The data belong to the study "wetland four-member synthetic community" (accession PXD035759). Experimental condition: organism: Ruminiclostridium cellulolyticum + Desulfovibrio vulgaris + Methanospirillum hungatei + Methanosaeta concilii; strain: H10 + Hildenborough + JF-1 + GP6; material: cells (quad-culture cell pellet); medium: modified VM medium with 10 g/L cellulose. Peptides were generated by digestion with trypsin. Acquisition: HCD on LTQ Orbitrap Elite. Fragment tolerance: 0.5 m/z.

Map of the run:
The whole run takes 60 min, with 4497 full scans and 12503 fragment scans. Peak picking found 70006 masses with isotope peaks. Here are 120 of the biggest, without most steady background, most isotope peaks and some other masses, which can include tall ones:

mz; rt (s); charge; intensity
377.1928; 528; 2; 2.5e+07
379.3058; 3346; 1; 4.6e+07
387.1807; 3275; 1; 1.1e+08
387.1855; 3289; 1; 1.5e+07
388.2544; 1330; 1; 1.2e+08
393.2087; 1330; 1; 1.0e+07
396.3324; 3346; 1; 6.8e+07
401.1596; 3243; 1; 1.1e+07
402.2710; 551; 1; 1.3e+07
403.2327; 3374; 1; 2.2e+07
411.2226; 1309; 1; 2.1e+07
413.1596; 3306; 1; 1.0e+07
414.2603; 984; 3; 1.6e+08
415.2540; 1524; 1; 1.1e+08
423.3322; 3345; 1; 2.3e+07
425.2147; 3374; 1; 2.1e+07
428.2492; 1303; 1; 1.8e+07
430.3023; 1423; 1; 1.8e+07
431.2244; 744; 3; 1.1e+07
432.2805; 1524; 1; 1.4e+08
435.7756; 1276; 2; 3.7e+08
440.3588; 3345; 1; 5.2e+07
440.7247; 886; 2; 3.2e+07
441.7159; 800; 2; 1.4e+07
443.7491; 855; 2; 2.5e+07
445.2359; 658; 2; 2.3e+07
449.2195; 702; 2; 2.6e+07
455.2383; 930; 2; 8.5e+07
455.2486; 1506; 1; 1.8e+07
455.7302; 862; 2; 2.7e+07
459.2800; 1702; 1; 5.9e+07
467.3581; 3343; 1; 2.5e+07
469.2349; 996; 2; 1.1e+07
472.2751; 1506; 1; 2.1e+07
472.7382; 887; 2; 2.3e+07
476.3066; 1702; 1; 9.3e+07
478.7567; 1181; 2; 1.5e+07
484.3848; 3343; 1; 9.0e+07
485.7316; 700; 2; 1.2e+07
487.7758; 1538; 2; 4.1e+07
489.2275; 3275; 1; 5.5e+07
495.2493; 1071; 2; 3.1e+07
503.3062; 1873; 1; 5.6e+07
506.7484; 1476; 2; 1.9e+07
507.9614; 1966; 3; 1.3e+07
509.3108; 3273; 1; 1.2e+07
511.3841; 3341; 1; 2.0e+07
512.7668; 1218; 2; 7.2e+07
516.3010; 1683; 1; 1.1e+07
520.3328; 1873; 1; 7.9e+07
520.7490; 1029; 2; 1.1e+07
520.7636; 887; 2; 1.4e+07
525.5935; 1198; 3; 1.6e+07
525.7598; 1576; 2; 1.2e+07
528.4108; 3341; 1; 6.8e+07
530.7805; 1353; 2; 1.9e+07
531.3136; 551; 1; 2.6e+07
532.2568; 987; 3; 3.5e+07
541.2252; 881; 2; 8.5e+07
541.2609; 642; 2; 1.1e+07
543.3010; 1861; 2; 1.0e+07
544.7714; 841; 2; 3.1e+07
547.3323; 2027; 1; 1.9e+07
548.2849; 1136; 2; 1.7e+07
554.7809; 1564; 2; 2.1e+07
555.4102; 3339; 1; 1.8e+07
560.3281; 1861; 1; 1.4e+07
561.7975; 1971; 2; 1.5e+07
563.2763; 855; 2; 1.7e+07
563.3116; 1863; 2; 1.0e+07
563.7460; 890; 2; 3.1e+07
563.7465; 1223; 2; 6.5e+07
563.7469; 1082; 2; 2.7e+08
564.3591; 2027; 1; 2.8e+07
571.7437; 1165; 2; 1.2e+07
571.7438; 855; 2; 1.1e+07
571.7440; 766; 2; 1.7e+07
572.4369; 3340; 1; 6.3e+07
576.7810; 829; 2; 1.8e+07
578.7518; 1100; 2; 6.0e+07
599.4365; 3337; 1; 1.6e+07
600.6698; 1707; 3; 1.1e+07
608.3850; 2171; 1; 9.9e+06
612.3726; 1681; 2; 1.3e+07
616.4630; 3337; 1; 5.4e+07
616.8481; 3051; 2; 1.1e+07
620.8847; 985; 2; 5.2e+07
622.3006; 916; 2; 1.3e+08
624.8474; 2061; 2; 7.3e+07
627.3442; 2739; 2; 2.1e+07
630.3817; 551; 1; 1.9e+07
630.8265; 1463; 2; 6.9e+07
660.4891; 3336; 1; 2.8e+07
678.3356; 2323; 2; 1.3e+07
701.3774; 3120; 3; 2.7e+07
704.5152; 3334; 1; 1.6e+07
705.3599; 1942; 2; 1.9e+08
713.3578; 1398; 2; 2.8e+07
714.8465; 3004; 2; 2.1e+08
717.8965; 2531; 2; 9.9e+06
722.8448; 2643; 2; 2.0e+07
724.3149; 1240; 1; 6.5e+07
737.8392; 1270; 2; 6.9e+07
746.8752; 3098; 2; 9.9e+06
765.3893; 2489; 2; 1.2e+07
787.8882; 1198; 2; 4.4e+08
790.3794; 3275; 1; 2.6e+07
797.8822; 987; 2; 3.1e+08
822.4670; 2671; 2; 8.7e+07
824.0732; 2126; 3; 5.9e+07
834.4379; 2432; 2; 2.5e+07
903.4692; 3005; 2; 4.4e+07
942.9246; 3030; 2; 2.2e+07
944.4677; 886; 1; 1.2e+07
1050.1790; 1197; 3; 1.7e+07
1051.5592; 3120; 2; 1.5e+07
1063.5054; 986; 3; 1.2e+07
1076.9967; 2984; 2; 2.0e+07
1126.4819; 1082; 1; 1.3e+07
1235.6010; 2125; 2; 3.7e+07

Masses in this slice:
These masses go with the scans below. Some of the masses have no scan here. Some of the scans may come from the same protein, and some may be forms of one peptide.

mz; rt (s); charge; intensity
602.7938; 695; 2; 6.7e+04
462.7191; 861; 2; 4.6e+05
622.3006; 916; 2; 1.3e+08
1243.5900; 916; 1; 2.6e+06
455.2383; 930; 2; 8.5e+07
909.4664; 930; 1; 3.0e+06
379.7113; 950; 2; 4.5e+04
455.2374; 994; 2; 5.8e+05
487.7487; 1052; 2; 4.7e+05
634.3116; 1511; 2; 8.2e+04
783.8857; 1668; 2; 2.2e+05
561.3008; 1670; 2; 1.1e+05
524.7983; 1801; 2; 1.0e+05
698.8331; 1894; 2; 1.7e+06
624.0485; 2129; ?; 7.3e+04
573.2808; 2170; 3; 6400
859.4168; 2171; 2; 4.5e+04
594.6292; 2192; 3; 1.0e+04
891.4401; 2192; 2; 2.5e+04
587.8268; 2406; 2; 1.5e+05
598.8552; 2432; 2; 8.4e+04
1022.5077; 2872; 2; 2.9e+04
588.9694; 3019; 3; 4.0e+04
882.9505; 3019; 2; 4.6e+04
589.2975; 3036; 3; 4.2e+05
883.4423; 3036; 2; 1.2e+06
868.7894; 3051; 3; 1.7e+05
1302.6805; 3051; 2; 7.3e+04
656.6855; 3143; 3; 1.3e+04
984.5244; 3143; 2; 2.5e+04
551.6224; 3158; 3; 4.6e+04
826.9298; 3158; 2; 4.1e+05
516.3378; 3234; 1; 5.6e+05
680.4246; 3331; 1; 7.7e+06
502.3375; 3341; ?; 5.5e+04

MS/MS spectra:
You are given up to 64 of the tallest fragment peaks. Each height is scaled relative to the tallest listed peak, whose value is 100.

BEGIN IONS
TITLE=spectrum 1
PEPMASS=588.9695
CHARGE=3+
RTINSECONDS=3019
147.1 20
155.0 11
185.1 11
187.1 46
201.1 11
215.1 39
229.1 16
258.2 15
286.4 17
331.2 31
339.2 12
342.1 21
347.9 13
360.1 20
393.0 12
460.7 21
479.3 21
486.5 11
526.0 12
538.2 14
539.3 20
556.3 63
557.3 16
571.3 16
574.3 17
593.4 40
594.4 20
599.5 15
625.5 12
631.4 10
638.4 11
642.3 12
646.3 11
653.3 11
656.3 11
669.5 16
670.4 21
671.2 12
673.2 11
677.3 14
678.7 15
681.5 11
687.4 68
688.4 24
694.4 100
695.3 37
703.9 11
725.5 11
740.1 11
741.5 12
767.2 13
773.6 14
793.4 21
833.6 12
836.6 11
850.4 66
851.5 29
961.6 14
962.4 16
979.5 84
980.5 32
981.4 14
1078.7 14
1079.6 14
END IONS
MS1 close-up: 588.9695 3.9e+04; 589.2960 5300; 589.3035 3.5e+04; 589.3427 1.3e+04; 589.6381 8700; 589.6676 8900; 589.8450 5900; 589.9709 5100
Fragment annotation: 147.1 [y1], 187.1 [a2], 215.1 [b2], 258.2 [y2-NH3], 347.9 [y6++], 479.3 [y4], 556.3 [b5], 557.3 [b5 iso1], 593.4 [y5], 594.4 [y5 iso1], 677.3 [y6-NH3], 687.4 [b6], 688.4 [b6 iso1], 694.4 [y6], 695.3 [y6 iso1], 793.4 [y7], 850.4 [y8], 851.5 [y8 iso1], 962.4 [y9-NH3], 979.5 [y9], 980.5 [y9 iso1], 1078.7 [y10]
Interpretation: TLINNMVEGVTNGFQK [very high]
Source protein: Large ribosomal subunit protein uL6 (rplF, B8I7Z4)

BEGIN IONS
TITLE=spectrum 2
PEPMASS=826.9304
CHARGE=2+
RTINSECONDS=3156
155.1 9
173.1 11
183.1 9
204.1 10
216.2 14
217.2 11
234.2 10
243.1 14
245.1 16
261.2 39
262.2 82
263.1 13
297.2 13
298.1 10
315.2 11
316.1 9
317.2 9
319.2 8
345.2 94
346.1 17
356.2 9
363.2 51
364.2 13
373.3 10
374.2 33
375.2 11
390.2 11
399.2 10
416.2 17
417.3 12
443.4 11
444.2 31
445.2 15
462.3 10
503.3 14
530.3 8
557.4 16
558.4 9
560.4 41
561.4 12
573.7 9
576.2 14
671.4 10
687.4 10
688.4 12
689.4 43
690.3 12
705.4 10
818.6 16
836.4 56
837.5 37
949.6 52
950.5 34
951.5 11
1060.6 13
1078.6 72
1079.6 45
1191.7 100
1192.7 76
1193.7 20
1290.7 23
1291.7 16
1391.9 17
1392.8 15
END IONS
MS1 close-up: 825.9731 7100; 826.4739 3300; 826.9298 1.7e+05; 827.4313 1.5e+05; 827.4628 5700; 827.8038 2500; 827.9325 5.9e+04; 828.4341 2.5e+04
Fragment annotation: 204.1 [y2], 234.2 [a2], 243.1 [y3-H2O], 245.1 [b2-NH3], 261.2 [y3], 262.2 [b2], 345.2 [y7++ or b3-H2O], 356.2 [y4-H2O], 363.2 [b3], 364.2 [b3 iso1], 374.2 [y4], 375.2 [y4 iso1], 444.2 [b4-H2O], 462.3 [b4], 503.3 [y5], 557.4 [b5-H2O], 560.4 [y6], 561.4 [y6 iso1], 671.4 [y7-H2O], 687.4 [b6-NH3 or y13-H2O++], 689.4 [y7], 690.3 [y7 iso1], 836.4 [y8], 837.5 [y8 iso1], 949.6 [y9], 950.5 [y9 iso1], 1060.6 [y10-H2O], 1078.6 [y10], 1079.6 [y10 iso1], 1191.7 [y11], 1192.7 [y11 iso1], 1290.7 [y12], 1291.7 [y12 iso1], 1391.9 [y13], 1392.8 [b12]
Interpretation: FNTVLEIFEGELGGK [very high]
Source protein: Putative transcriptional regulator, GntR family (Ccel_0722, B8I7U4)

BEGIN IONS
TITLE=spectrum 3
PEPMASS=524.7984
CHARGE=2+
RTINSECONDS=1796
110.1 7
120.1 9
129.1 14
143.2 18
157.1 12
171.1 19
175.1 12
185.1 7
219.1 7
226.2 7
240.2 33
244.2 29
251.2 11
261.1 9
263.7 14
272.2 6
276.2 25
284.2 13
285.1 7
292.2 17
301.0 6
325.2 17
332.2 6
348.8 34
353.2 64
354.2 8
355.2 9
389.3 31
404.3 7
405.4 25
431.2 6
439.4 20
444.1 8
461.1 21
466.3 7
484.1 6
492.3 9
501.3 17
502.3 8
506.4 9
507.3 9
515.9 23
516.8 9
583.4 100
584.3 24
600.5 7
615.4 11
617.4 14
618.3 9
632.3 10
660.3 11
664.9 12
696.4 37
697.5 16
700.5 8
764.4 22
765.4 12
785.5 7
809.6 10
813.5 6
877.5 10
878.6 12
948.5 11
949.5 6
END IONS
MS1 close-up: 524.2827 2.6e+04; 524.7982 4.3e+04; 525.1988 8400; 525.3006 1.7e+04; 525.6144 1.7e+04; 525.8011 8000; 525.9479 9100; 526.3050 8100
Fragment annotation: no ion series assigned
Interpretation: unknown

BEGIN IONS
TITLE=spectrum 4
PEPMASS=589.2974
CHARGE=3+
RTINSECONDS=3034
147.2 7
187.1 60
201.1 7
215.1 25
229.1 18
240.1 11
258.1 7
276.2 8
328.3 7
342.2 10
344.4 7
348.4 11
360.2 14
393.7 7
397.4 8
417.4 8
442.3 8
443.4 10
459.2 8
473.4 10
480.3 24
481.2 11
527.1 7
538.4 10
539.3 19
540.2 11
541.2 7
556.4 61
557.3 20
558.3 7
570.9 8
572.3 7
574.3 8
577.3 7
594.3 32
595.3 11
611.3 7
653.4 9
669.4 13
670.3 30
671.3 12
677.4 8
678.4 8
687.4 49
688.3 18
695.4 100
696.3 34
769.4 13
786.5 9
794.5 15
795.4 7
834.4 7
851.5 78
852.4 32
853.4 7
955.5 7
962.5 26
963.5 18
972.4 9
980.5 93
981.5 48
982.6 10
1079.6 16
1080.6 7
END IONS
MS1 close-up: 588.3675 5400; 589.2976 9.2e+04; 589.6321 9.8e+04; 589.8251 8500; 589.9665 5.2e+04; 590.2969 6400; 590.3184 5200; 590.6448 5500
Against scan 1, this peptide measures about 0.98 Da heavier. Recurring here: scan 1's b2, b5, b6 and y1.
Fragment annotation: 147.2 [y1], 187.1 [a2], 215.1 [b2], 258.1 [y2-H2O], 276.2 [y2], 328.3 [b3], 348.4 [y6++], 393.7 [b7++], 417.4 [y8-H2O++], 442.3 [b4], 480.3 [y4], 538.4 [b5-H2O], 539.3 [b5-NH3], 556.4 [b5], 557.3 [b5 iso1], 577.3 [y5-NH3], 594.3 [y5], 595.3 [y5 iso1], 669.4 [b6-H2O], 670.3 [b6-NH3], 671.3 [b6-NH3 iso1], 677.4 [y6-H2O], 678.4 [y6-NH3], 687.4 [b6], 688.3 [b6 iso1], 695.4 [y6], 696.3 [y6 iso1], 769.4 [b7-NH3], 786.5 [b7], 794.5 [y7], 795.4 [y7 iso1], 834.4 [y8-NH3], 851.5 [y8], 852.4 [y8 iso1], 955.5 [b9-NH3], 962.5 [y9-H2O], 963.5 [y9-H2O iso1], 972.4 [b9], 980.5 [y9], 981.5 [y9 iso1], 1079.6 [y10], 1080.6 [y10 iso1]
Interpretation: TLINNMVEGVTNGFQ[Deamidated]K [very high]
Source protein: Large ribosomal subunit protein uL6 (rplF, B8I7Z4)

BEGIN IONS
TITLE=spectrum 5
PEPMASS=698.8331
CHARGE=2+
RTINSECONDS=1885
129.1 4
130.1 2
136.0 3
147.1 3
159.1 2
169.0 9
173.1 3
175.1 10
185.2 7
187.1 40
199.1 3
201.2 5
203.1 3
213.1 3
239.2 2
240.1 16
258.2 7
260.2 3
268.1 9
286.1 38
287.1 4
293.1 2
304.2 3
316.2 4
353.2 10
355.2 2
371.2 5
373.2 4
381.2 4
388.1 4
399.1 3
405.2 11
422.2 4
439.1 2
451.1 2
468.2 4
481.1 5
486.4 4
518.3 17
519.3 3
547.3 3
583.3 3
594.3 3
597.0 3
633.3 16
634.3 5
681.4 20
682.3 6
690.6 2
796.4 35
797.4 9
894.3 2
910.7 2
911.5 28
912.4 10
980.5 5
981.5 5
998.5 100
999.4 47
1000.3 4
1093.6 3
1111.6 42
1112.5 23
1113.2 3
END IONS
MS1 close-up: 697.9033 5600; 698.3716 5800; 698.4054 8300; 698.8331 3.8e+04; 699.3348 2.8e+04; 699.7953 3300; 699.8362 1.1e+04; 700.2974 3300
Fragment annotation: 136.0 [imm(Y)], 159.1 [a2], 169.0 [b2-H2O], 175.1 [y1], 187.1 [b2], 258.2 [a3], 268.1 [b3-H2O], 286.1 [b3], 304.2 [y2], 371.2 [a4], 381.2 [b4-H2O], 388.1 [y3-NH3], 405.2 [y3], 468.2 [b5-H2O], 486.4 [b5], 518.3 [y4], 519.3 [y4 iso1], 583.3 [b6-H2O], 633.3 [y5], 796.4 [y6], 797.4 [y6 iso1], 894.3 [y7-NH3], 911.5 [y7], 912.4 [y7 iso1], 980.5 [y8-H2O], 981.5 [y8-NH3], 998.5 [y8], 999.4 [y8 iso1], 1111.6 [y9], 1112.5 [y9 iso1]
Interpretation: EGVISDYDITER [very high]
Source protein: Cell shape-determining protein MreB (mreB, B8I068)

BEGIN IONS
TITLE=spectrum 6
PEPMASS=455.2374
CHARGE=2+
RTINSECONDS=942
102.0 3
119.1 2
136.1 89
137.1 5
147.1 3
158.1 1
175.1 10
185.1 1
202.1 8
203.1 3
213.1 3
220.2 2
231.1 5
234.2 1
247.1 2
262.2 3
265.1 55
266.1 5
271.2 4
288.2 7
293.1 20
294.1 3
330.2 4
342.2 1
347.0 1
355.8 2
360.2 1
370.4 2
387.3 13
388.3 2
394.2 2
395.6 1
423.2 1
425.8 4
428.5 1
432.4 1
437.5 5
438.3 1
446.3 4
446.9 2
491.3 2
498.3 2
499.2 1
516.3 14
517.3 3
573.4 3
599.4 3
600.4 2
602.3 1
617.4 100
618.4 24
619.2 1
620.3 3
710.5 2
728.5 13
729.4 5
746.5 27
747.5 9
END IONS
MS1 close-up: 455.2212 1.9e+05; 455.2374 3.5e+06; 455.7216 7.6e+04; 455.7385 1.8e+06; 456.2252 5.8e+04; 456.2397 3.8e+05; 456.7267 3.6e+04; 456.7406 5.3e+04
Fragment annotation: 175.1 [y1], 265.1 [a2], 271.2 [y2-NH3], 288.2 [y2], 293.1 [b2], 370.4 [y3-NH3], 387.3 [y3], 388.3 [y3 iso1], 446.3 [prec-H2O++], 516.3 [y4], 517.3 [y4 iso1], 599.4 [y5-H2O], 617.4 [y5], 618.4 [y5 iso1], 728.5 [y6-H2O], 746.5 [y6], 747.5 [y6 iso1]
Interpretation: YETEVIR [very high]
Source protein: Large ribosomal subunit protein uL6 (rplF, B8I7Z4)

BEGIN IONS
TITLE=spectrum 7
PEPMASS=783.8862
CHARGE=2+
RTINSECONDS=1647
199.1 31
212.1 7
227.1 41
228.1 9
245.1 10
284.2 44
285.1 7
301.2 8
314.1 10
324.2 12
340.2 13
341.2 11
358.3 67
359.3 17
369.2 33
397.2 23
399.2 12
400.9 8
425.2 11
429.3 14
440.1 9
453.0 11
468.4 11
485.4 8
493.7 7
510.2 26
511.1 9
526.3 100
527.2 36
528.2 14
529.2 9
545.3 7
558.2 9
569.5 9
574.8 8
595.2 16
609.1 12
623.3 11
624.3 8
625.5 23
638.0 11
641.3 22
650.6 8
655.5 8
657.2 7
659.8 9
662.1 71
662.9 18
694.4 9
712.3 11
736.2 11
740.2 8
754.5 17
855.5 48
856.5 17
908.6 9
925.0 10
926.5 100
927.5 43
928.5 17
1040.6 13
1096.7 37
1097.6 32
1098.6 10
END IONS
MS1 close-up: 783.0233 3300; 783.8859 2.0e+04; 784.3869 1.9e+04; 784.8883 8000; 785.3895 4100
Fragment annotation: 227.1 [b2-H2O], 245.1 [b2], 314.1 [a3], 324.2 [b3-H2O], 340.2 [y3-H2O], 358.3 [y3], 359.3 [y3 iso1], 429.3 [y4], 510.2 [b5-H2O], 511.1 [b5-H2O iso1], 526.3 [y5], 527.2 [y5 iso1], 623.3 [b6-H2O], 625.5 [y6], 641.3 [b6], 662.1 [y13++], 694.4 [b7-H2O], 712.3 [b7], 754.5 [y7], 855.5 [y8], 856.5 [y8 iso1], 926.5 [y9], 927.5 [y9 iso1], 1096.7 [y11], 1097.6 [y11 iso1]
Interpretation: EDPEGIATEVPAPNK [very high]
Source protein: Large ribosomal subunit protein uL6 (rplF, B8I7Z4)

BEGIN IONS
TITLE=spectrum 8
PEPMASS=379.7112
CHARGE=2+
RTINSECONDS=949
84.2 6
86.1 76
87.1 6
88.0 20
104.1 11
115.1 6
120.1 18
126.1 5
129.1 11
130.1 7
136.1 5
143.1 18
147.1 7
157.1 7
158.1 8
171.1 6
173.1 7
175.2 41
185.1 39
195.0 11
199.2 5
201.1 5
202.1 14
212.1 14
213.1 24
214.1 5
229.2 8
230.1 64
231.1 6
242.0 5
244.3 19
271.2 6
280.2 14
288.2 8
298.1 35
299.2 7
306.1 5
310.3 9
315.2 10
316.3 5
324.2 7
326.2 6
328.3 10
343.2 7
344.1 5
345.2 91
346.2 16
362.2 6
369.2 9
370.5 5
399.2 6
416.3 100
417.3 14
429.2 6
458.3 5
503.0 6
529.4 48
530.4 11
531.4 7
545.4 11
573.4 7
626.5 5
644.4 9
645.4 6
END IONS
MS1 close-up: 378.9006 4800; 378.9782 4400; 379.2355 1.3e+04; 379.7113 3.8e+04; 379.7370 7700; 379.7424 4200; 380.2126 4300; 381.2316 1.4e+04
Fragment annotation: 86.1 [imm(L/I)], 88.0 [a1], 158.1 [y1-NH3], 175.2 [y1], 202.1 [a2], 212.1 [b2-H2O], 213.1 [b2-NH3], 230.1 [b2], 271.2 [y2-NH3], 288.2 [y2], 315.2 [a3], 326.2 [b3-NH3], 328.3 [y3-NH3], 343.2 [b3], 345.2 [y3], 416.3 [y4], 417.3 [y4 iso1], 529.4 [y5], 530.4 [y5 iso1], 626.5 [y6-NH3]
Interpretation: DNLAGIR [very high]
Source protein: Ribosome-recycling factor (frr, B8I6D5)

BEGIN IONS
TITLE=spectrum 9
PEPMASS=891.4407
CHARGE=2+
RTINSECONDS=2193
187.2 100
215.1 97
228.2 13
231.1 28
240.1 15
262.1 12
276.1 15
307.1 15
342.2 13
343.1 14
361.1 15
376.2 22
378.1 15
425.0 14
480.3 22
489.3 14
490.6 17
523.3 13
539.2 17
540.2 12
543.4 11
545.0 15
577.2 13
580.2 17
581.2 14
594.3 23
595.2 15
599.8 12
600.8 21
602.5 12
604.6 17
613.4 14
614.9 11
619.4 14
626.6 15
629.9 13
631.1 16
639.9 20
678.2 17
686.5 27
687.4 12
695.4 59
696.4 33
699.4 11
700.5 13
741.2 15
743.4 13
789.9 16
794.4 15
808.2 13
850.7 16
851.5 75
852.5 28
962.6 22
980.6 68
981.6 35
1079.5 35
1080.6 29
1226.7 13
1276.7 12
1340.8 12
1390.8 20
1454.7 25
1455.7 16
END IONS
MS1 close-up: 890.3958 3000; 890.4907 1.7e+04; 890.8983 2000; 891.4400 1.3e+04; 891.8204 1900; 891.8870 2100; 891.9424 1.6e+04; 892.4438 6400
Against scan 4, this peptide measures about 16.00 Da heavier. Recurring here: that scan's y2, y4, y5, y6, y7, y8, y9 and y10.
Fragment annotation: 187.2 [a2], 215.1 [b2], 276.1 [y2], 480.3 [y4], 594.3 [y5], 695.4 [y6], 696.4 [y6 iso1], 794.4 [y7], 851.5 [y8], 852.5 [y8 iso1], 980.6 [y9], 981.6 [y9 iso1], 1079.5 [y10], 1080.6 [y10 iso1], 1226.7 [y11], 1454.7 [y13], 1455.7 [y13 iso1]
Interpretation: TLINNM[Oxidation]VEGVTNGFQ[Deamidated]K [very high]
Source protein: Large ribosomal subunit protein uL6 (rplF, B8I7Z4)

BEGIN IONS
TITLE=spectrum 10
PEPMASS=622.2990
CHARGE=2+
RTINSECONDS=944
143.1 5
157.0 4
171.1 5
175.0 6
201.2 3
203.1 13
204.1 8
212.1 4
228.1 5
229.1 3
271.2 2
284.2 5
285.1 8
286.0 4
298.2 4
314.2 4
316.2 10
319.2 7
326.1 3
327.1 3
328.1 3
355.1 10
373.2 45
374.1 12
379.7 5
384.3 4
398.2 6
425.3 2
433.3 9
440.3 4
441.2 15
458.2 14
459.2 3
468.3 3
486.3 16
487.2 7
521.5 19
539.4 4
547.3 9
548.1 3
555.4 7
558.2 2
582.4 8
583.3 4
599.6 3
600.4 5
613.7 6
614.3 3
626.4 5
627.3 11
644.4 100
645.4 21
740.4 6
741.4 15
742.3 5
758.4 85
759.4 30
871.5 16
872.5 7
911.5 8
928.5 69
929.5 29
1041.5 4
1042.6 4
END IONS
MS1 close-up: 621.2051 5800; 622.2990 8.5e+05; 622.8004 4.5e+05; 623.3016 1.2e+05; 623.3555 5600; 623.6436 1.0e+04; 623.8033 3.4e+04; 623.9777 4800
Fragment annotation: 175.0 [a2], 203.1 [b2], 298.2 [b3-H2O], 316.2 [b3], 319.2 [y3], 355.1 [b4-H2O], 373.2 [b4], 374.1 [b4 iso1], 379.7 [y7++], 433.3 [y4], 458.2 [a5], 468.3 [b5-H2O], 486.3 [b5], 487.2 [b5 iso1], 521.5 [y10++], 547.3 [y5], 548.1 [y5 iso1], 582.4 [b6-H2O], 600.4 [b6], 626.4 [y6-H2O], 627.3 [y6-NH3], 644.4 [y6], 645.4 [y6 iso1], 740.4 [y7-H2O], 741.4 [y7-NH3], 742.3 [y7-NH3 iso1], 758.4 [y7], 759.4 [y7 iso1], 871.5 [y8], 872.5 [y8 iso1], 911.5 [y9-NH3], 928.5 [y9], 929.5 [y9 iso1], 1041.5 [y10]
Interpretation: SDIGINPNNDGK [very high]
Source protein: Ribosome-recycling factor (frr, B8I6D5)

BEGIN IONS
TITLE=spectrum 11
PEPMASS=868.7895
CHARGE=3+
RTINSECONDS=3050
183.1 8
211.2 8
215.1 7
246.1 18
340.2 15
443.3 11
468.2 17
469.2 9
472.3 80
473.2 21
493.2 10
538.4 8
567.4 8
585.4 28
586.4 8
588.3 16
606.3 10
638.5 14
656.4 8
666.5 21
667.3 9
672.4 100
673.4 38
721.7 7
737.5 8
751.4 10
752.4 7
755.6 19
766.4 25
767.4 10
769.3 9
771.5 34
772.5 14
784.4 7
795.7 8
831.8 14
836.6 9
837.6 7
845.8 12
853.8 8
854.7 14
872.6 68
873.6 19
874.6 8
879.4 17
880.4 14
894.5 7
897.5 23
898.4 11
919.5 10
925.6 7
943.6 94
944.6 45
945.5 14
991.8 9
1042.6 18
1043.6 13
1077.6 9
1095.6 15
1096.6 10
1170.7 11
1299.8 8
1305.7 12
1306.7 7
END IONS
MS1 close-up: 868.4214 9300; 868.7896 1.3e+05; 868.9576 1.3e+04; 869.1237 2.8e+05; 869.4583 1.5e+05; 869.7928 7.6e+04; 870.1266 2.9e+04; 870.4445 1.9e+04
Fragment annotation: 215.1 [b2], 246.1 [y2], 443.3 [b4], 472.3 [y4], 473.2 [y4 iso1], 567.4 [y5-H2O], 585.4 [y5], 586.4 [y5 iso1], 588.3 [b5-H2O], 606.3 [b5], 672.4 [y6], 673.4 [y6 iso1], 751.4 [b6-H2O], 755.6 [y14++], 769.3 [b6], 771.5 [y7], 772.5 [y7 iso1], 831.8 [b15++], 854.7 [y16++], 872.6 [y8], 873.6 [y8 iso1], 879.4 [b8-H2O], 897.5 [b8], 898.4 [b8 iso1], 925.6 [y9-H2O], 943.6 [y9], 944.6 [y9 iso1], 1042.6 [y10], 1043.6 [y10 iso1], 1077.6 [b10-H2O], 1095.6 [b10], 1096.6 [b10 iso1], 1170.7 [y11], 1299.8 [y12], 1305.7 [b12], 1306.7 [b12 iso1]
Interpretation: LTIDYYGAPTPIQ[Deamidated]QVATVSIPEAR [moderate]; alternatively LTIDYYGAPTPIQQ[Deamidated]VATVSIPEAR [very low]
The doubt is over which residue is modified.
Source protein: Ribosome-recycling factor (frr, B8I6D5)

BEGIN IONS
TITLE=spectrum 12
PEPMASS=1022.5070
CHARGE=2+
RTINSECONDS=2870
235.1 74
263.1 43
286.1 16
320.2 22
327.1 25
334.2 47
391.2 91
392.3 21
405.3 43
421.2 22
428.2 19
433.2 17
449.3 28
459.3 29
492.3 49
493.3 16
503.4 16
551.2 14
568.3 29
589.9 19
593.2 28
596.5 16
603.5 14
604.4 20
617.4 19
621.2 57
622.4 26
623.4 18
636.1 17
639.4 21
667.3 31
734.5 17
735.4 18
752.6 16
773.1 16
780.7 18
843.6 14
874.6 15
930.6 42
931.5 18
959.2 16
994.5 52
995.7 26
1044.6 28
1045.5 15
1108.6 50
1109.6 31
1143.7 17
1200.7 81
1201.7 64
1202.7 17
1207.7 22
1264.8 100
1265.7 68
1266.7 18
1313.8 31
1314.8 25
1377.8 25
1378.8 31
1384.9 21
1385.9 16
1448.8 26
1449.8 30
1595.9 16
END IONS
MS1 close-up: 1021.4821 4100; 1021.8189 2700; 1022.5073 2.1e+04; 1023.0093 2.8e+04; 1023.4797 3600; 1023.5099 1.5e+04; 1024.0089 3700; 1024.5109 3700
Fragment annotation: 235.1 [a2], 263.1 [b2], 320.2 [b3], 391.2 [y3], 392.3 [y3 iso1], 421.2 [a4], 449.3 [b4], 492.3 [y4], 493.3 [y4 iso1], 568.3 [a5], 604.4 [y10++ or y5-NH3], 621.2 [y5], 622.4 [y5 iso1], 639.4 [a6], 667.3 [b6], 734.5 [y6], 994.5 [y8], 995.7 [y8 iso1], 1108.6 [y9], 1109.6 [y9 iso1], 1207.7 [y10], 1264.8 [y11], 1265.7 [y11 iso1], 1377.8 [y12], 1448.8 [y13], 1595.9 [y14]
Interpretation: YVGEFAIGVNPYIETPM[Oxidation]K [very high]
Source protein: Putative aminopeptidase (Ccel_3459, B8I284)

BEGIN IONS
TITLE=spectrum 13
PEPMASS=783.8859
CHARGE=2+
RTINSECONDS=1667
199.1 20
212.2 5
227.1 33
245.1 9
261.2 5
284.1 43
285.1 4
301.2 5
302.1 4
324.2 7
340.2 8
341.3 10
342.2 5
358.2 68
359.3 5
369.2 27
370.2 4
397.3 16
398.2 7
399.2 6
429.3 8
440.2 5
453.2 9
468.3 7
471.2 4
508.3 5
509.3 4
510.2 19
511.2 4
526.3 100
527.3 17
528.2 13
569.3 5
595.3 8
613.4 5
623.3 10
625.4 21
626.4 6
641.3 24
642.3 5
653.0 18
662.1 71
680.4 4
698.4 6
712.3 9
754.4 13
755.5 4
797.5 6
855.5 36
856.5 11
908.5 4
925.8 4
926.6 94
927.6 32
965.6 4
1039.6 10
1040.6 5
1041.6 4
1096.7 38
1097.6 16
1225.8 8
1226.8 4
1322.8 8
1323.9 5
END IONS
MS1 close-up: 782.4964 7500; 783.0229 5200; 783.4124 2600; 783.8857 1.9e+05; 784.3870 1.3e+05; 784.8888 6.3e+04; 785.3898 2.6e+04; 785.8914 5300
Same precursor as scan 7 and at about the same time. Recurring here: scan 7's y4, y5, y6, y7, y8, y9, y11 and y13++.
Fragment annotation: 227.1 [b2-H2O], 245.1 [b2], 261.2 [y2], 324.2 [b3-H2O], 340.2 [y3-H2O], 341.3 [y3-NH3], 342.2 [b3], 358.2 [y3], 359.3 [y3 iso1], 429.3 [y4], 453.2 [b4-H2O], 471.2 [b4], 508.3 [y5-H2O], 510.2 [b5-H2O], 511.2 [b5-H2O iso1], 526.3 [y5], 527.3 [y5 iso1], 528.2 [b5], 623.3 [b6-H2O], 625.4 [y6], 626.4 [y6 iso1], 641.3 [b6], 642.3 [b6 iso1], 653.0 [y13-H2O++], 662.1 [y13++], 712.3 [b7], 754.4 [y7], 755.5 [y7 iso1], 855.5 [y8], 856.5 [y8 iso1], 908.5 [y9-H2O], 926.6 [y9], 927.6 [y9 iso1], 1039.6 [y10], 1040.6 [y10 iso1], 1096.7 [y11], 1097.6 [y11 iso1], 1225.8 [y12], 1226.8 [y12 iso1], 1322.8 [y13], 1323.9 [y13 iso1]
Interpretation: EDPEGIATEVPAPNK [very high]
Source protein: Large ribosomal subunit protein uL6 (rplF, B8I7Z4)

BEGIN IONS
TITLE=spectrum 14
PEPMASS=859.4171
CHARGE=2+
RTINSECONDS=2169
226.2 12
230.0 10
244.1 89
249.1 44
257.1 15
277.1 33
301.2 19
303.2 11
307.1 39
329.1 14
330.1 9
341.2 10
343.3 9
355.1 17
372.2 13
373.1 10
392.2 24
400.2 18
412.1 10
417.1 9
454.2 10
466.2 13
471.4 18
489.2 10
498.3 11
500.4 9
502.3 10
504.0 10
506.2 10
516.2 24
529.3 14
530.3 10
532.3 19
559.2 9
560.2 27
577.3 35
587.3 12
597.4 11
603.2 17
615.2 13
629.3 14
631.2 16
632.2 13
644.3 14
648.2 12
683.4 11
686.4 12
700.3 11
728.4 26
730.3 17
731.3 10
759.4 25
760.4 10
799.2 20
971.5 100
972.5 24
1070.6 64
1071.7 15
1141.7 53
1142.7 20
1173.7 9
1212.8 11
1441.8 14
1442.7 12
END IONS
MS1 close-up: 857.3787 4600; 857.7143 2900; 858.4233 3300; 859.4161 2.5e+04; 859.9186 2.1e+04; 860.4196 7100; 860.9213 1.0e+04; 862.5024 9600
Fragment annotation: 226.2 [y2-H2O], 244.1 [y2], 249.1 [a2], 277.1 [b2], 343.3 [y3], 392.2 [b3], 400.2 [y4], 489.2 [b4-NH3], 506.2 [b4], 529.3 [y5], 559.2 [b5-H2O], 560.2 [b5-NH3], 577.3 [b5], 631.2 [b6-NH3], 644.3 [y6], 648.2 [b6], 730.3 [b7-NH3], 731.3 [b7-NH3 iso1], 759.4 [y7], 760.4 [y7 iso1], 971.5 [y9], 972.5 [y9 iso1], 1070.6 [y10], 1071.7 [y10 iso1], 1141.7 [y11], 1142.7 [y11 iso1], 1212.8 [y12], 1441.8 [y14], 1442.7 [y14 iso1]
Interpretation: FEDNAAVIVDDEGVPK [very high]
Source protein: Large ribosomal subunit protein uL14 (rplN, F4BZV3, Methanothrix soehngenii)

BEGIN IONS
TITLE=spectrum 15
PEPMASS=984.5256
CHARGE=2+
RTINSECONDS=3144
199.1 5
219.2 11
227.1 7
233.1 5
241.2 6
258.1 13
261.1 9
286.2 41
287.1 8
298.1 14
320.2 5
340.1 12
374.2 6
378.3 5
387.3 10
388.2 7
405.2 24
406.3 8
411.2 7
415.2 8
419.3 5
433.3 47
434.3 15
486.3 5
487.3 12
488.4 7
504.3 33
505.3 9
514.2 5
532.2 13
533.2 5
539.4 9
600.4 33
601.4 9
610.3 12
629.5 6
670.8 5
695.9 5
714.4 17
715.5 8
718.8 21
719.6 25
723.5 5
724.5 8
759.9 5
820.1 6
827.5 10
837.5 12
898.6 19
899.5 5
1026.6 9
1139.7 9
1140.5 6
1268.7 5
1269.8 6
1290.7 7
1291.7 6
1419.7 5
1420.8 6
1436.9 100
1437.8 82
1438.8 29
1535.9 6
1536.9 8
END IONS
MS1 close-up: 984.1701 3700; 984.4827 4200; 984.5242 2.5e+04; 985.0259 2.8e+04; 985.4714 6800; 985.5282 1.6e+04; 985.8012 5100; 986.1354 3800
Fragment annotation: 258.1 [a3], 286.2 [b3], 374.2 [y3], 405.2 [a4], 415.2 [b4-H2O], 433.3 [b4], 434.3 [b4 iso1], 486.3 [y4-NH3], 504.3 [a5], 532.2 [b5], 533.2 [b5 iso1], 600.4 [y5], 629.5 [b6], 714.4 [y6], 715.5 [y6 iso1], 718.8 [y13++], 827.5 [y7], 898.6 [y8], 899.5 [y8 iso1], 1026.6 [y9], 1139.7 [y10], 1140.5 [y10 iso1], 1268.7 [y11], 1419.7 [y13-NH3], 1436.9 [y13], 1437.8 [y13 iso1], 1535.9 [y14]
Interpretation: DGLFVPAELQALNPENLK [very high]
Source protein: Putative aminopeptidase (Ccel_3459, B8I284)

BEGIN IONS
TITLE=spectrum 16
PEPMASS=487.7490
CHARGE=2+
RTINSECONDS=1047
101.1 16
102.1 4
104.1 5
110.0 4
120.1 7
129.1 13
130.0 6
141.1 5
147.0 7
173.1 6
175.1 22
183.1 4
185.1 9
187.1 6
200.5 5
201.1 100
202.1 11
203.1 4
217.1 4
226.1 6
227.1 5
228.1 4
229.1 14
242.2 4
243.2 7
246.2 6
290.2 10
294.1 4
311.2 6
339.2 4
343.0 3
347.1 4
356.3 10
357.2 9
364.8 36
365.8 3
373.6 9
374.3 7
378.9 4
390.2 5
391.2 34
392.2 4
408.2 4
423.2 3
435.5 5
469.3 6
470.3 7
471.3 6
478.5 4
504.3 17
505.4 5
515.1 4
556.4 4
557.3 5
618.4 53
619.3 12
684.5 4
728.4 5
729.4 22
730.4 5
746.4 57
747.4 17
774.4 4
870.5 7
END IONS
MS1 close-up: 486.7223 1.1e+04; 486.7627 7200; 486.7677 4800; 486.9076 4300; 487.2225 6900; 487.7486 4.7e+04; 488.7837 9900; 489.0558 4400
Fragment annotation: 175.1 [y1], 201.1 [a2], 229.1 [b2], 290.2 [y2], 339.2 [b3-H2O], 357.2 [b3], 364.8 [y6-H2O++], 373.6 [y6++], 391.2 [y3], 392.2 [y3 iso1], 504.3 [y4], 505.4 [y4 iso1], 618.4 [y5], 619.3 [y5 iso1], 728.4 [y6-H2O], 729.4 [y6-NH3], 730.4 [y6-NH3 iso1], 746.4 [y6], 747.4 [y6 iso1]
Interpretation: DIQNITDR [very high]
Source protein: Ribosome-recycling factor (frr, B8I6D5)

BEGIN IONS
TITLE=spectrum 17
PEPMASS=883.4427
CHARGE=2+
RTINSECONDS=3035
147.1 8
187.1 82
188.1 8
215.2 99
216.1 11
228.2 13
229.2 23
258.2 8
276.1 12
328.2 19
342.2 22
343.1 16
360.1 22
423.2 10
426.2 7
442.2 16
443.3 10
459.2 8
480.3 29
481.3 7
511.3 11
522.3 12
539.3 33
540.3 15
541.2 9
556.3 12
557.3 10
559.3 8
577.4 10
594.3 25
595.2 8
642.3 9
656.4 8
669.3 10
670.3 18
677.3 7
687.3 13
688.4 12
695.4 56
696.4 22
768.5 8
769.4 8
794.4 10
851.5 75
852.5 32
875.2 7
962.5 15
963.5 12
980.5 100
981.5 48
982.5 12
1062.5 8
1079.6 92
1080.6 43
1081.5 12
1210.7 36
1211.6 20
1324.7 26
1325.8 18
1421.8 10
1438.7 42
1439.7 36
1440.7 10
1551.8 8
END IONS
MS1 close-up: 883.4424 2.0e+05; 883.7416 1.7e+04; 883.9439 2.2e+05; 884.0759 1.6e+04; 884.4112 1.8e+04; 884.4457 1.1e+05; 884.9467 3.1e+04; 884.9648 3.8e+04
The same neutral mass as scan 4, in a different charge state and at about the same time. Shared peaks include scan 4's y2, y4, y5, y6, y7, y8, y9 and y10.
Fragment annotation: 147.1 [y1], 187.1 [a2], 215.2 [b2], 258.2 [y2-H2O], 276.1 [y2], 328.2 [b3], 423.2 [y3], 426.2 [y8++], 442.2 [b4], 480.3 [y4], 481.3 [y4 iso1], 539.3 [b5-NH3], 540.3 [b5-NH3 iso1], 556.3 [b5], 577.4 [y5-NH3], 594.3 [y5], 595.2 [y5 iso1], 669.3 [b6-H2O], 670.3 [b6-NH3], 677.3 [y6-H2O], 687.3 [b6], 695.4 [y6], 696.4 [y6 iso1], 768.5 [b7-H2O], 794.4 [y7], 851.5 [y8], 852.5 [y8 iso1], 962.5 [y9-H2O], 980.5 [y9], 981.5 [y9 iso1], 1062.5 [y10-NH3], 1079.6 [y10], 1080.6 [y10 iso1], 1210.7 [y11], 1211.6 [y11 iso1], 1324.7 [y12], 1325.8 [y12 iso1], 1438.7 [y13], 1439.7 [y13 iso1], 1551.8 [y14]
Interpretation: TLINNMVEGVTNGFQ[Deamidated]K [very high]
Source protein: Large ribosomal subunit protein uL6 (rplF, B8I7Z4)

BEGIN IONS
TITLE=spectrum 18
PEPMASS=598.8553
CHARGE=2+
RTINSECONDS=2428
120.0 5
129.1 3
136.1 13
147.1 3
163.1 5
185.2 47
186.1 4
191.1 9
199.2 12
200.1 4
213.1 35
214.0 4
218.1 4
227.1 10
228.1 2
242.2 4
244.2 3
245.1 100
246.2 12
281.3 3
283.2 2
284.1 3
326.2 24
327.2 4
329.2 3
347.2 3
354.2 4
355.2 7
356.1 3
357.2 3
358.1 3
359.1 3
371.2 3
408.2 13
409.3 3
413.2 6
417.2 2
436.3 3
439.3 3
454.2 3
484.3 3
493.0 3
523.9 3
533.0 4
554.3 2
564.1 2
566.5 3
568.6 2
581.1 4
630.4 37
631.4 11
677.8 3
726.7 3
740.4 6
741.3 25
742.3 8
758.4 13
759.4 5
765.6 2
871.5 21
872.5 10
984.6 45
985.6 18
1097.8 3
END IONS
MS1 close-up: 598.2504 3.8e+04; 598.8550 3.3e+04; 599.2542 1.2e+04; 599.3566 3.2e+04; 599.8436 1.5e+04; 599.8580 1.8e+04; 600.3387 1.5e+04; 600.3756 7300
Fragment annotation: 129.1 [y1-H2O], 147.1 [y1], 185.2 [a2], 213.1 [b2], 218.1 [y2], 326.2 [b3], 329.2 [y3-H2O], 347.2 [y3], 436.3 [y7++], 439.3 [b4], 630.4 [y5], 631.4 [y5 iso1], 740.4 [y6-H2O], 741.3 [y6-NH3], 742.3 [y6-NH3 iso1], 758.4 [y6], 759.4 [y6 iso1], 871.5 [y7], 872.5 [y7 iso1], 984.6 [y8], 985.6 [y8 iso1], 1097.8 [y9]
Interpretation: VILIQPWEAK [very high]
Source protein: Ribosome-recycling factor (frr, B8I6D5)

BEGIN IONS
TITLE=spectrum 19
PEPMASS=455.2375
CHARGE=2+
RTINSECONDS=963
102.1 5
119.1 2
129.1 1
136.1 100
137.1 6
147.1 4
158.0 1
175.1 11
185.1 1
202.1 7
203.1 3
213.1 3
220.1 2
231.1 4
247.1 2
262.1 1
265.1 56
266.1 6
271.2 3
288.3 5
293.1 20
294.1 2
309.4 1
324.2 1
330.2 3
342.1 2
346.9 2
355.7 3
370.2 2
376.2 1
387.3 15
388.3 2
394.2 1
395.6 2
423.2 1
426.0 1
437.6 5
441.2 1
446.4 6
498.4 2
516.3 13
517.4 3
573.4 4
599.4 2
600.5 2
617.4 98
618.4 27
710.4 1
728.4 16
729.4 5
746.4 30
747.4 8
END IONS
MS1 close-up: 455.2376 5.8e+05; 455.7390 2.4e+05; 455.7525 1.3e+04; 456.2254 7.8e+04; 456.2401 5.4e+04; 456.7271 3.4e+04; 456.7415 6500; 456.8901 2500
Same precursor as scan 6 and at about the same time. Recurring here: that scan's b2, y1, y2, y3, y4, y5 and y6.
Fragment annotation: 175.1 [y1], 265.1 [a2], 271.2 [y2-NH3], 288.3 [y2], 293.1 [b2], 387.3 [y3], 388.3 [y3 iso1], 446.4 [prec-H2O++], 516.3 [y4], 517.4 [y4 iso1], 599.4 [y5-H2O], 617.4 [y5], 618.4 [y5 iso1], 728.4 [y6-H2O], 746.4 [y6], 747.4 [y6 iso1]
Interpretation: YETEVIR [very high]
Source protein: Large ribosomal subunit protein uL6 (rplF, B8I7Z4)

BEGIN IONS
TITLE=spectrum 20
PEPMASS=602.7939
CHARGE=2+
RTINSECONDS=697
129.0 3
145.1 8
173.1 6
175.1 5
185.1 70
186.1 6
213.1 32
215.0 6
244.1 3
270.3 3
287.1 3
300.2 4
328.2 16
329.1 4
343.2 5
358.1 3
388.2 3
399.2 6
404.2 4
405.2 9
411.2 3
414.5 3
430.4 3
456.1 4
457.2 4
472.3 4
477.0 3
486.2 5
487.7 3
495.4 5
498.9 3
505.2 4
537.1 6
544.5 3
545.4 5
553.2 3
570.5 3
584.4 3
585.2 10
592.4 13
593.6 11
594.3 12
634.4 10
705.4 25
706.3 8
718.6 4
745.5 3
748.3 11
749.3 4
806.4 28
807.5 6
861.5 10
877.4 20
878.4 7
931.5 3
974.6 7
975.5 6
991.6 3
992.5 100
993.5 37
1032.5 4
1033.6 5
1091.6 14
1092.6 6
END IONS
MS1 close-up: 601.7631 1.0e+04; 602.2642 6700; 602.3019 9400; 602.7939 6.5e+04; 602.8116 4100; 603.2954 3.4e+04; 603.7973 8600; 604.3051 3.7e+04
Fragment annotation: 175.1 [y1], 185.1 [a2], 213.1 [b2], 287.1 [y2-NH3], 300.2 [a3], 328.2 [b3], 388.2 [y3-NH3], 399.2 [b4], 405.2 [y3], 634.4 [y5], 705.4 [y6], 706.3 [y6 iso1], 806.4 [y7], 807.5 [y7 iso1], 877.4 [y8], 878.4 [y8 iso1], 992.5 [y9], 993.5 [y9 iso1], 1091.6 [y10], 1092.6 [y10 iso1]
Interpretation: IVDATANDTER [very high]
Source protein: Putative aminopeptidase (Ccel_3459, B8I284)

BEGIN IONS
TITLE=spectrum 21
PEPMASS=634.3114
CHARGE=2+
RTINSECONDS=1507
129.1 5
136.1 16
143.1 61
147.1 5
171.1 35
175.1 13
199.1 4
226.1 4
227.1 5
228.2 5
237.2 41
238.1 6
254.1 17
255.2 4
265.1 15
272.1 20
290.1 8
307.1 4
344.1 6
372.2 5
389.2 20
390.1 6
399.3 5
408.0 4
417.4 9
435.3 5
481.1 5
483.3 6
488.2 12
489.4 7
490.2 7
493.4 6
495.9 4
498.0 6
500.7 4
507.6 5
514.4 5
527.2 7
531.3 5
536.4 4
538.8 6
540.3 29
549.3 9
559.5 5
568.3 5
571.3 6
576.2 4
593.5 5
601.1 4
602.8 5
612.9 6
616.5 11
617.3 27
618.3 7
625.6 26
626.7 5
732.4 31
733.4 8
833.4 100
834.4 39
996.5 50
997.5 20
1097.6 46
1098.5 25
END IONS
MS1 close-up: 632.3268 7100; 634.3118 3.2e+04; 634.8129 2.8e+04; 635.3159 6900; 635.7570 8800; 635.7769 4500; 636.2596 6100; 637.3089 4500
Fragment annotation: 136.1 [imm(Y)], 143.1 [a2], 171.1 [b2], 175.1 [y1], 254.1 [b3-H2O], 272.1 [b3 or y2-H2O], 290.1 [y2], 372.2 [y3-NH3], 389.2 [y3], 390.1 [y3 iso1], 417.4 [y7++ or b4-H2O], 435.3 [b4], 488.2 [y4], 536.4 [b5], 540.3 [y9-H2O++], 549.3 [y9++], 617.3 [y5], 618.3 [y5 iso1], 625.6 [prec-H2O++], 732.4 [y6], 733.4 [y6 iso1], 833.4 [y7], 834.4 [y7 iso1], 996.5 [y8], 997.5 [y8 iso1], 1097.6 [y9], 1098.5 [y9 iso1]
Interpretation: GITYTDEVVDR [very high]
Source protein: Putative transcriptional regulator, GntR family (Ccel_0722, B8I7U4)

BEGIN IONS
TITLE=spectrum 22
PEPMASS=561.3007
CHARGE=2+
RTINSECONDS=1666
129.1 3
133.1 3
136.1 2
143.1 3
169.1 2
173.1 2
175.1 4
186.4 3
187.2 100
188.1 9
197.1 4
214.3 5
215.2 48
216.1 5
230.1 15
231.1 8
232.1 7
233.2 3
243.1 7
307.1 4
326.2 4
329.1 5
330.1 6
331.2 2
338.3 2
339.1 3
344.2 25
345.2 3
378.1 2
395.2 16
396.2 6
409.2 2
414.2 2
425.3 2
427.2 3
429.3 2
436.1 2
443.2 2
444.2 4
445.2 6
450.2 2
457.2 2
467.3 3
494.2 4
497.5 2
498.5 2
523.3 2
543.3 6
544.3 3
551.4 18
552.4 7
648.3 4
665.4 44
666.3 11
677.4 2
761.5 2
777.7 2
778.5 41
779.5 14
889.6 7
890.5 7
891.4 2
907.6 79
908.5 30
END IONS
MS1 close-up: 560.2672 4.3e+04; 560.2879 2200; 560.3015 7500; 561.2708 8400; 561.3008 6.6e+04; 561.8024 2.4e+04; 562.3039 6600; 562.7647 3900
Fragment annotation: 136.1 [imm(Y)], 175.1 [y1], 187.2 [a2], 197.1 [b2-H2O], 215.2 [b2], 326.2 [b3-H2O], 338.3 [y2], 344.2 [b3], 395.2 [y3], 396.2 [y3 iso1], 429.3 [a4], 494.2 [y4], 543.3 [a5], 551.4 [y5], 648.3 [y6-NH3], 665.4 [y6], 666.3 [y6 iso1], 778.5 [y7], 779.5 [y7 iso1], 889.6 [y8-H2O], 907.6 [y8], 908.5 [y8 iso1]
Interpretation: TLEINGVGYR [very high]
Source protein: Large ribosomal subunit protein uL6 (rplF, B8I7Z4)

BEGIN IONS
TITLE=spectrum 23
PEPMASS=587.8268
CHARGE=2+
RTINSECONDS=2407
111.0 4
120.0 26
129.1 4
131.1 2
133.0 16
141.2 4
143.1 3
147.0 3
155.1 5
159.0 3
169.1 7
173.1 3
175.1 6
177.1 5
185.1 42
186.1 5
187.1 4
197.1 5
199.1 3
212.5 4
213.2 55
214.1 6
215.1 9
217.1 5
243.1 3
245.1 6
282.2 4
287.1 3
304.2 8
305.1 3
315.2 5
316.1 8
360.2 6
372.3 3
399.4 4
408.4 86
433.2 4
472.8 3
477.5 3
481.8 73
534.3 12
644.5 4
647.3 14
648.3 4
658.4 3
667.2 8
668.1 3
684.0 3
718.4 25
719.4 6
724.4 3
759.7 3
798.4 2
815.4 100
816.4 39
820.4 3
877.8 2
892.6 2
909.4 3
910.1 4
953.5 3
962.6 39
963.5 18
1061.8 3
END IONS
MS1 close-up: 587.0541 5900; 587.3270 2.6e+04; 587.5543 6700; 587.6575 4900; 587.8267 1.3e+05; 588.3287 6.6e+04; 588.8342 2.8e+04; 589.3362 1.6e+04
Fragment annotation: 120.0 [imm(F)], 175.1 [y1], 185.1 [a2], 213.2 [b2], 287.1 [y2-NH3], 304.2 [y2], 360.2 [b3], 408.4 [y7++], 433.2 [y3], 481.8 [y8++], 534.3 [y4], 647.3 [y5], 648.3 [y5 iso1], 718.4 [y6], 719.4 [y6 iso1], 724.4 [b7-H2O], 798.4 [y7-NH3], 815.4 [y7], 816.4 [y7 iso1], 962.6 [y8], 963.5 [y8 iso1]
Interpretation: LVFPALTEER [very high]
Source protein: Ribosome-recycling factor (frr, B8I6D5)

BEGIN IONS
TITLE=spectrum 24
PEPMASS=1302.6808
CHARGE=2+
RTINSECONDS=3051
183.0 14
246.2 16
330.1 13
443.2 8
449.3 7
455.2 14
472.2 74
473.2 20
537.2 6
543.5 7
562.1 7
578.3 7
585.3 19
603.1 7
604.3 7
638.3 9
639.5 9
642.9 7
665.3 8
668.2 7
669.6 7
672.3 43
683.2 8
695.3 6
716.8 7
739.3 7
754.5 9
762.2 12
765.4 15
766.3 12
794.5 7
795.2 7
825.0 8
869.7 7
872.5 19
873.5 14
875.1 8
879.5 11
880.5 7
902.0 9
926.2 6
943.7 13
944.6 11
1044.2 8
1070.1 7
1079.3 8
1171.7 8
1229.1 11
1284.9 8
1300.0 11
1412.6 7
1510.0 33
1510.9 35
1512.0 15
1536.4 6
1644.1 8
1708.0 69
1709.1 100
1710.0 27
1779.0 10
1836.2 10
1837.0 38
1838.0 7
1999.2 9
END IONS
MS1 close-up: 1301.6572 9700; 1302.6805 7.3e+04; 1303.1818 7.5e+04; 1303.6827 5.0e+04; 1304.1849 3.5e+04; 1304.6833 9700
Fragment annotation: 246.2 [y2], 443.2 [b4], 455.2 [y4-NH3], 472.2 [y4], 473.2 [y4 iso1], 578.3 [a5], 585.3 [y5], 672.3 [y6], 754.5 [y7-NH3], 872.5 [y8], 879.5 [b8-H2O], 880.5 [b8-H2O iso1], 943.7 [y9], 1171.7 [y11], 1300.0 [y12], 1412.6 [y13], 1510.0 [y14], 1510.9 [y14 iso1], 1708.0 [y16], 1779.0 [y17], 1836.2 [y18], 1999.2 [y19]
Interpretation: LTIDYYGAPTPIQQ[Deamidated]VATVSIPEAR [high]; alternatively LTIDYYGAPTPIQ[Deamidated]QVATVSIPEAR [very low]
The doubt is over which residue is modified.
Source protein: Ribosome-recycling factor (frr, B8I6D5)

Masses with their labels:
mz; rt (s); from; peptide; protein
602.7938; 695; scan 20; IVDATANDTER; Putative aminopeptidase (B8I284)
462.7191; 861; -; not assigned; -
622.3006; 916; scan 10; SDIGINPNNDGK; frr
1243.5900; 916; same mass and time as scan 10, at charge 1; SDIGINPNNDGK; frr
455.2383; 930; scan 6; YETEVIR; rplF
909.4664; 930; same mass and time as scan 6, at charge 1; YETEVIR; rplF
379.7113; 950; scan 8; DNLAGIR; frr
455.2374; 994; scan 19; YETEVIR; rplF
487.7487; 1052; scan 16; DIQNITDR; frr
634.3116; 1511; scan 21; GITYTDEVVDR; Putative transcriptional regulator, GntR family (B8I7U4)
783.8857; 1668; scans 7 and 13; EDPEGIATEVPAPNK; rplF
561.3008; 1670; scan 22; TLEINGVGYR; rplF
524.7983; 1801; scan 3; not assigned; -
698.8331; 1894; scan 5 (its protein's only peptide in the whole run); EGVISDYDITER; mreB (rests on one peptide)
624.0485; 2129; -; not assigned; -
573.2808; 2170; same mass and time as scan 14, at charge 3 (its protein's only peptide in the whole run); FEDNAAVIVDDEGVPK; rplN (rests on one peptide)
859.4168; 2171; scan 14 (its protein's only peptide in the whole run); FEDNAAVIVDDEGVPK; rplN (rests on one peptide)
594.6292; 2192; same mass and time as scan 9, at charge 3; TLINNM[Oxidation]VEGVTNGFQ[Deamidated]K; rplF
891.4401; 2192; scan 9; TLINNM[Oxidation]VEGVTNGFQ[Deamidated]K; rplF
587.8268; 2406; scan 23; LVFPALTEER; frr
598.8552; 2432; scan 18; VILIQPWEAK; frr
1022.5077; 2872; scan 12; YVGEFAIGVNPYIETPM[Oxidation]K; Putative aminopeptidase (B8I284)
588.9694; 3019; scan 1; TLINNMVEGVTNGFQK; rplF
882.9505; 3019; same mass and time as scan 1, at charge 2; TLINNMVEGVTNGFQK; rplF
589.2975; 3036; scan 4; TLINNMVEGVTNGFQ[Deamidated]K; rplF
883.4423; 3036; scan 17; TLINNMVEGVTNGFQ[Deamidated]K; rplF
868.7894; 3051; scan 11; LTIDYYGAPTPIQ[Deamidated]QVATVSIPEAR (site uncertain); frr
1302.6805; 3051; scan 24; LTIDYYGAPTPIQQ[Deamidated]VATVSIPEAR (site uncertain); frr
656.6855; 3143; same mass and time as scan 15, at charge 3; DGLFVPAELQALNPENLK; Putative aminopeptidase (B8I284)
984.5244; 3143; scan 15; DGLFVPAELQALNPENLK; Putative aminopeptidase (B8I284)
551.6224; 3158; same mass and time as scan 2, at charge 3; FNTVLEIFEGELGGK; Putative transcriptional regulator, GntR family (B8I7U4)
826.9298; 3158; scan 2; FNTVLEIFEGELGGK; Putative transcriptional regulator, GntR family (B8I7U4)
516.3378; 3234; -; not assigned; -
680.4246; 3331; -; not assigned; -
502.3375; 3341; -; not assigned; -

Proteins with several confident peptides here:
- Scans 1, 4, 6, 7, 9, 13, 17, 19 and 22: 4 peptides of Large ribosomal subunit protein uL6 (rplF, B8I7Z4). These scans cover residues 71-96, 117-131 and 165-171 of its 183 residues.
- Scans 2 and 21: 2 peptides of Putative transcriptional regulator, GntR family (Ccel_0722, B8I7U4). These scans cover residues 192-202 and 322-336 of its 425 residues.
- Scans 8, 10, 11, 16, 18, 23 and 24: 6 peptides of Ribosome-recycling factor (frr, B8I6D5). These scans cover residues 22-28, 40-73, 85-96, 100-109 and 159-166 of its 185 residues.
- Scans 12, 15 and 20: 3 peptides of Putative aminopeptidase (Ccel_3459, B8I284). These scans cover residues 256-266, 279-296 and 354-371 of its 371 residues.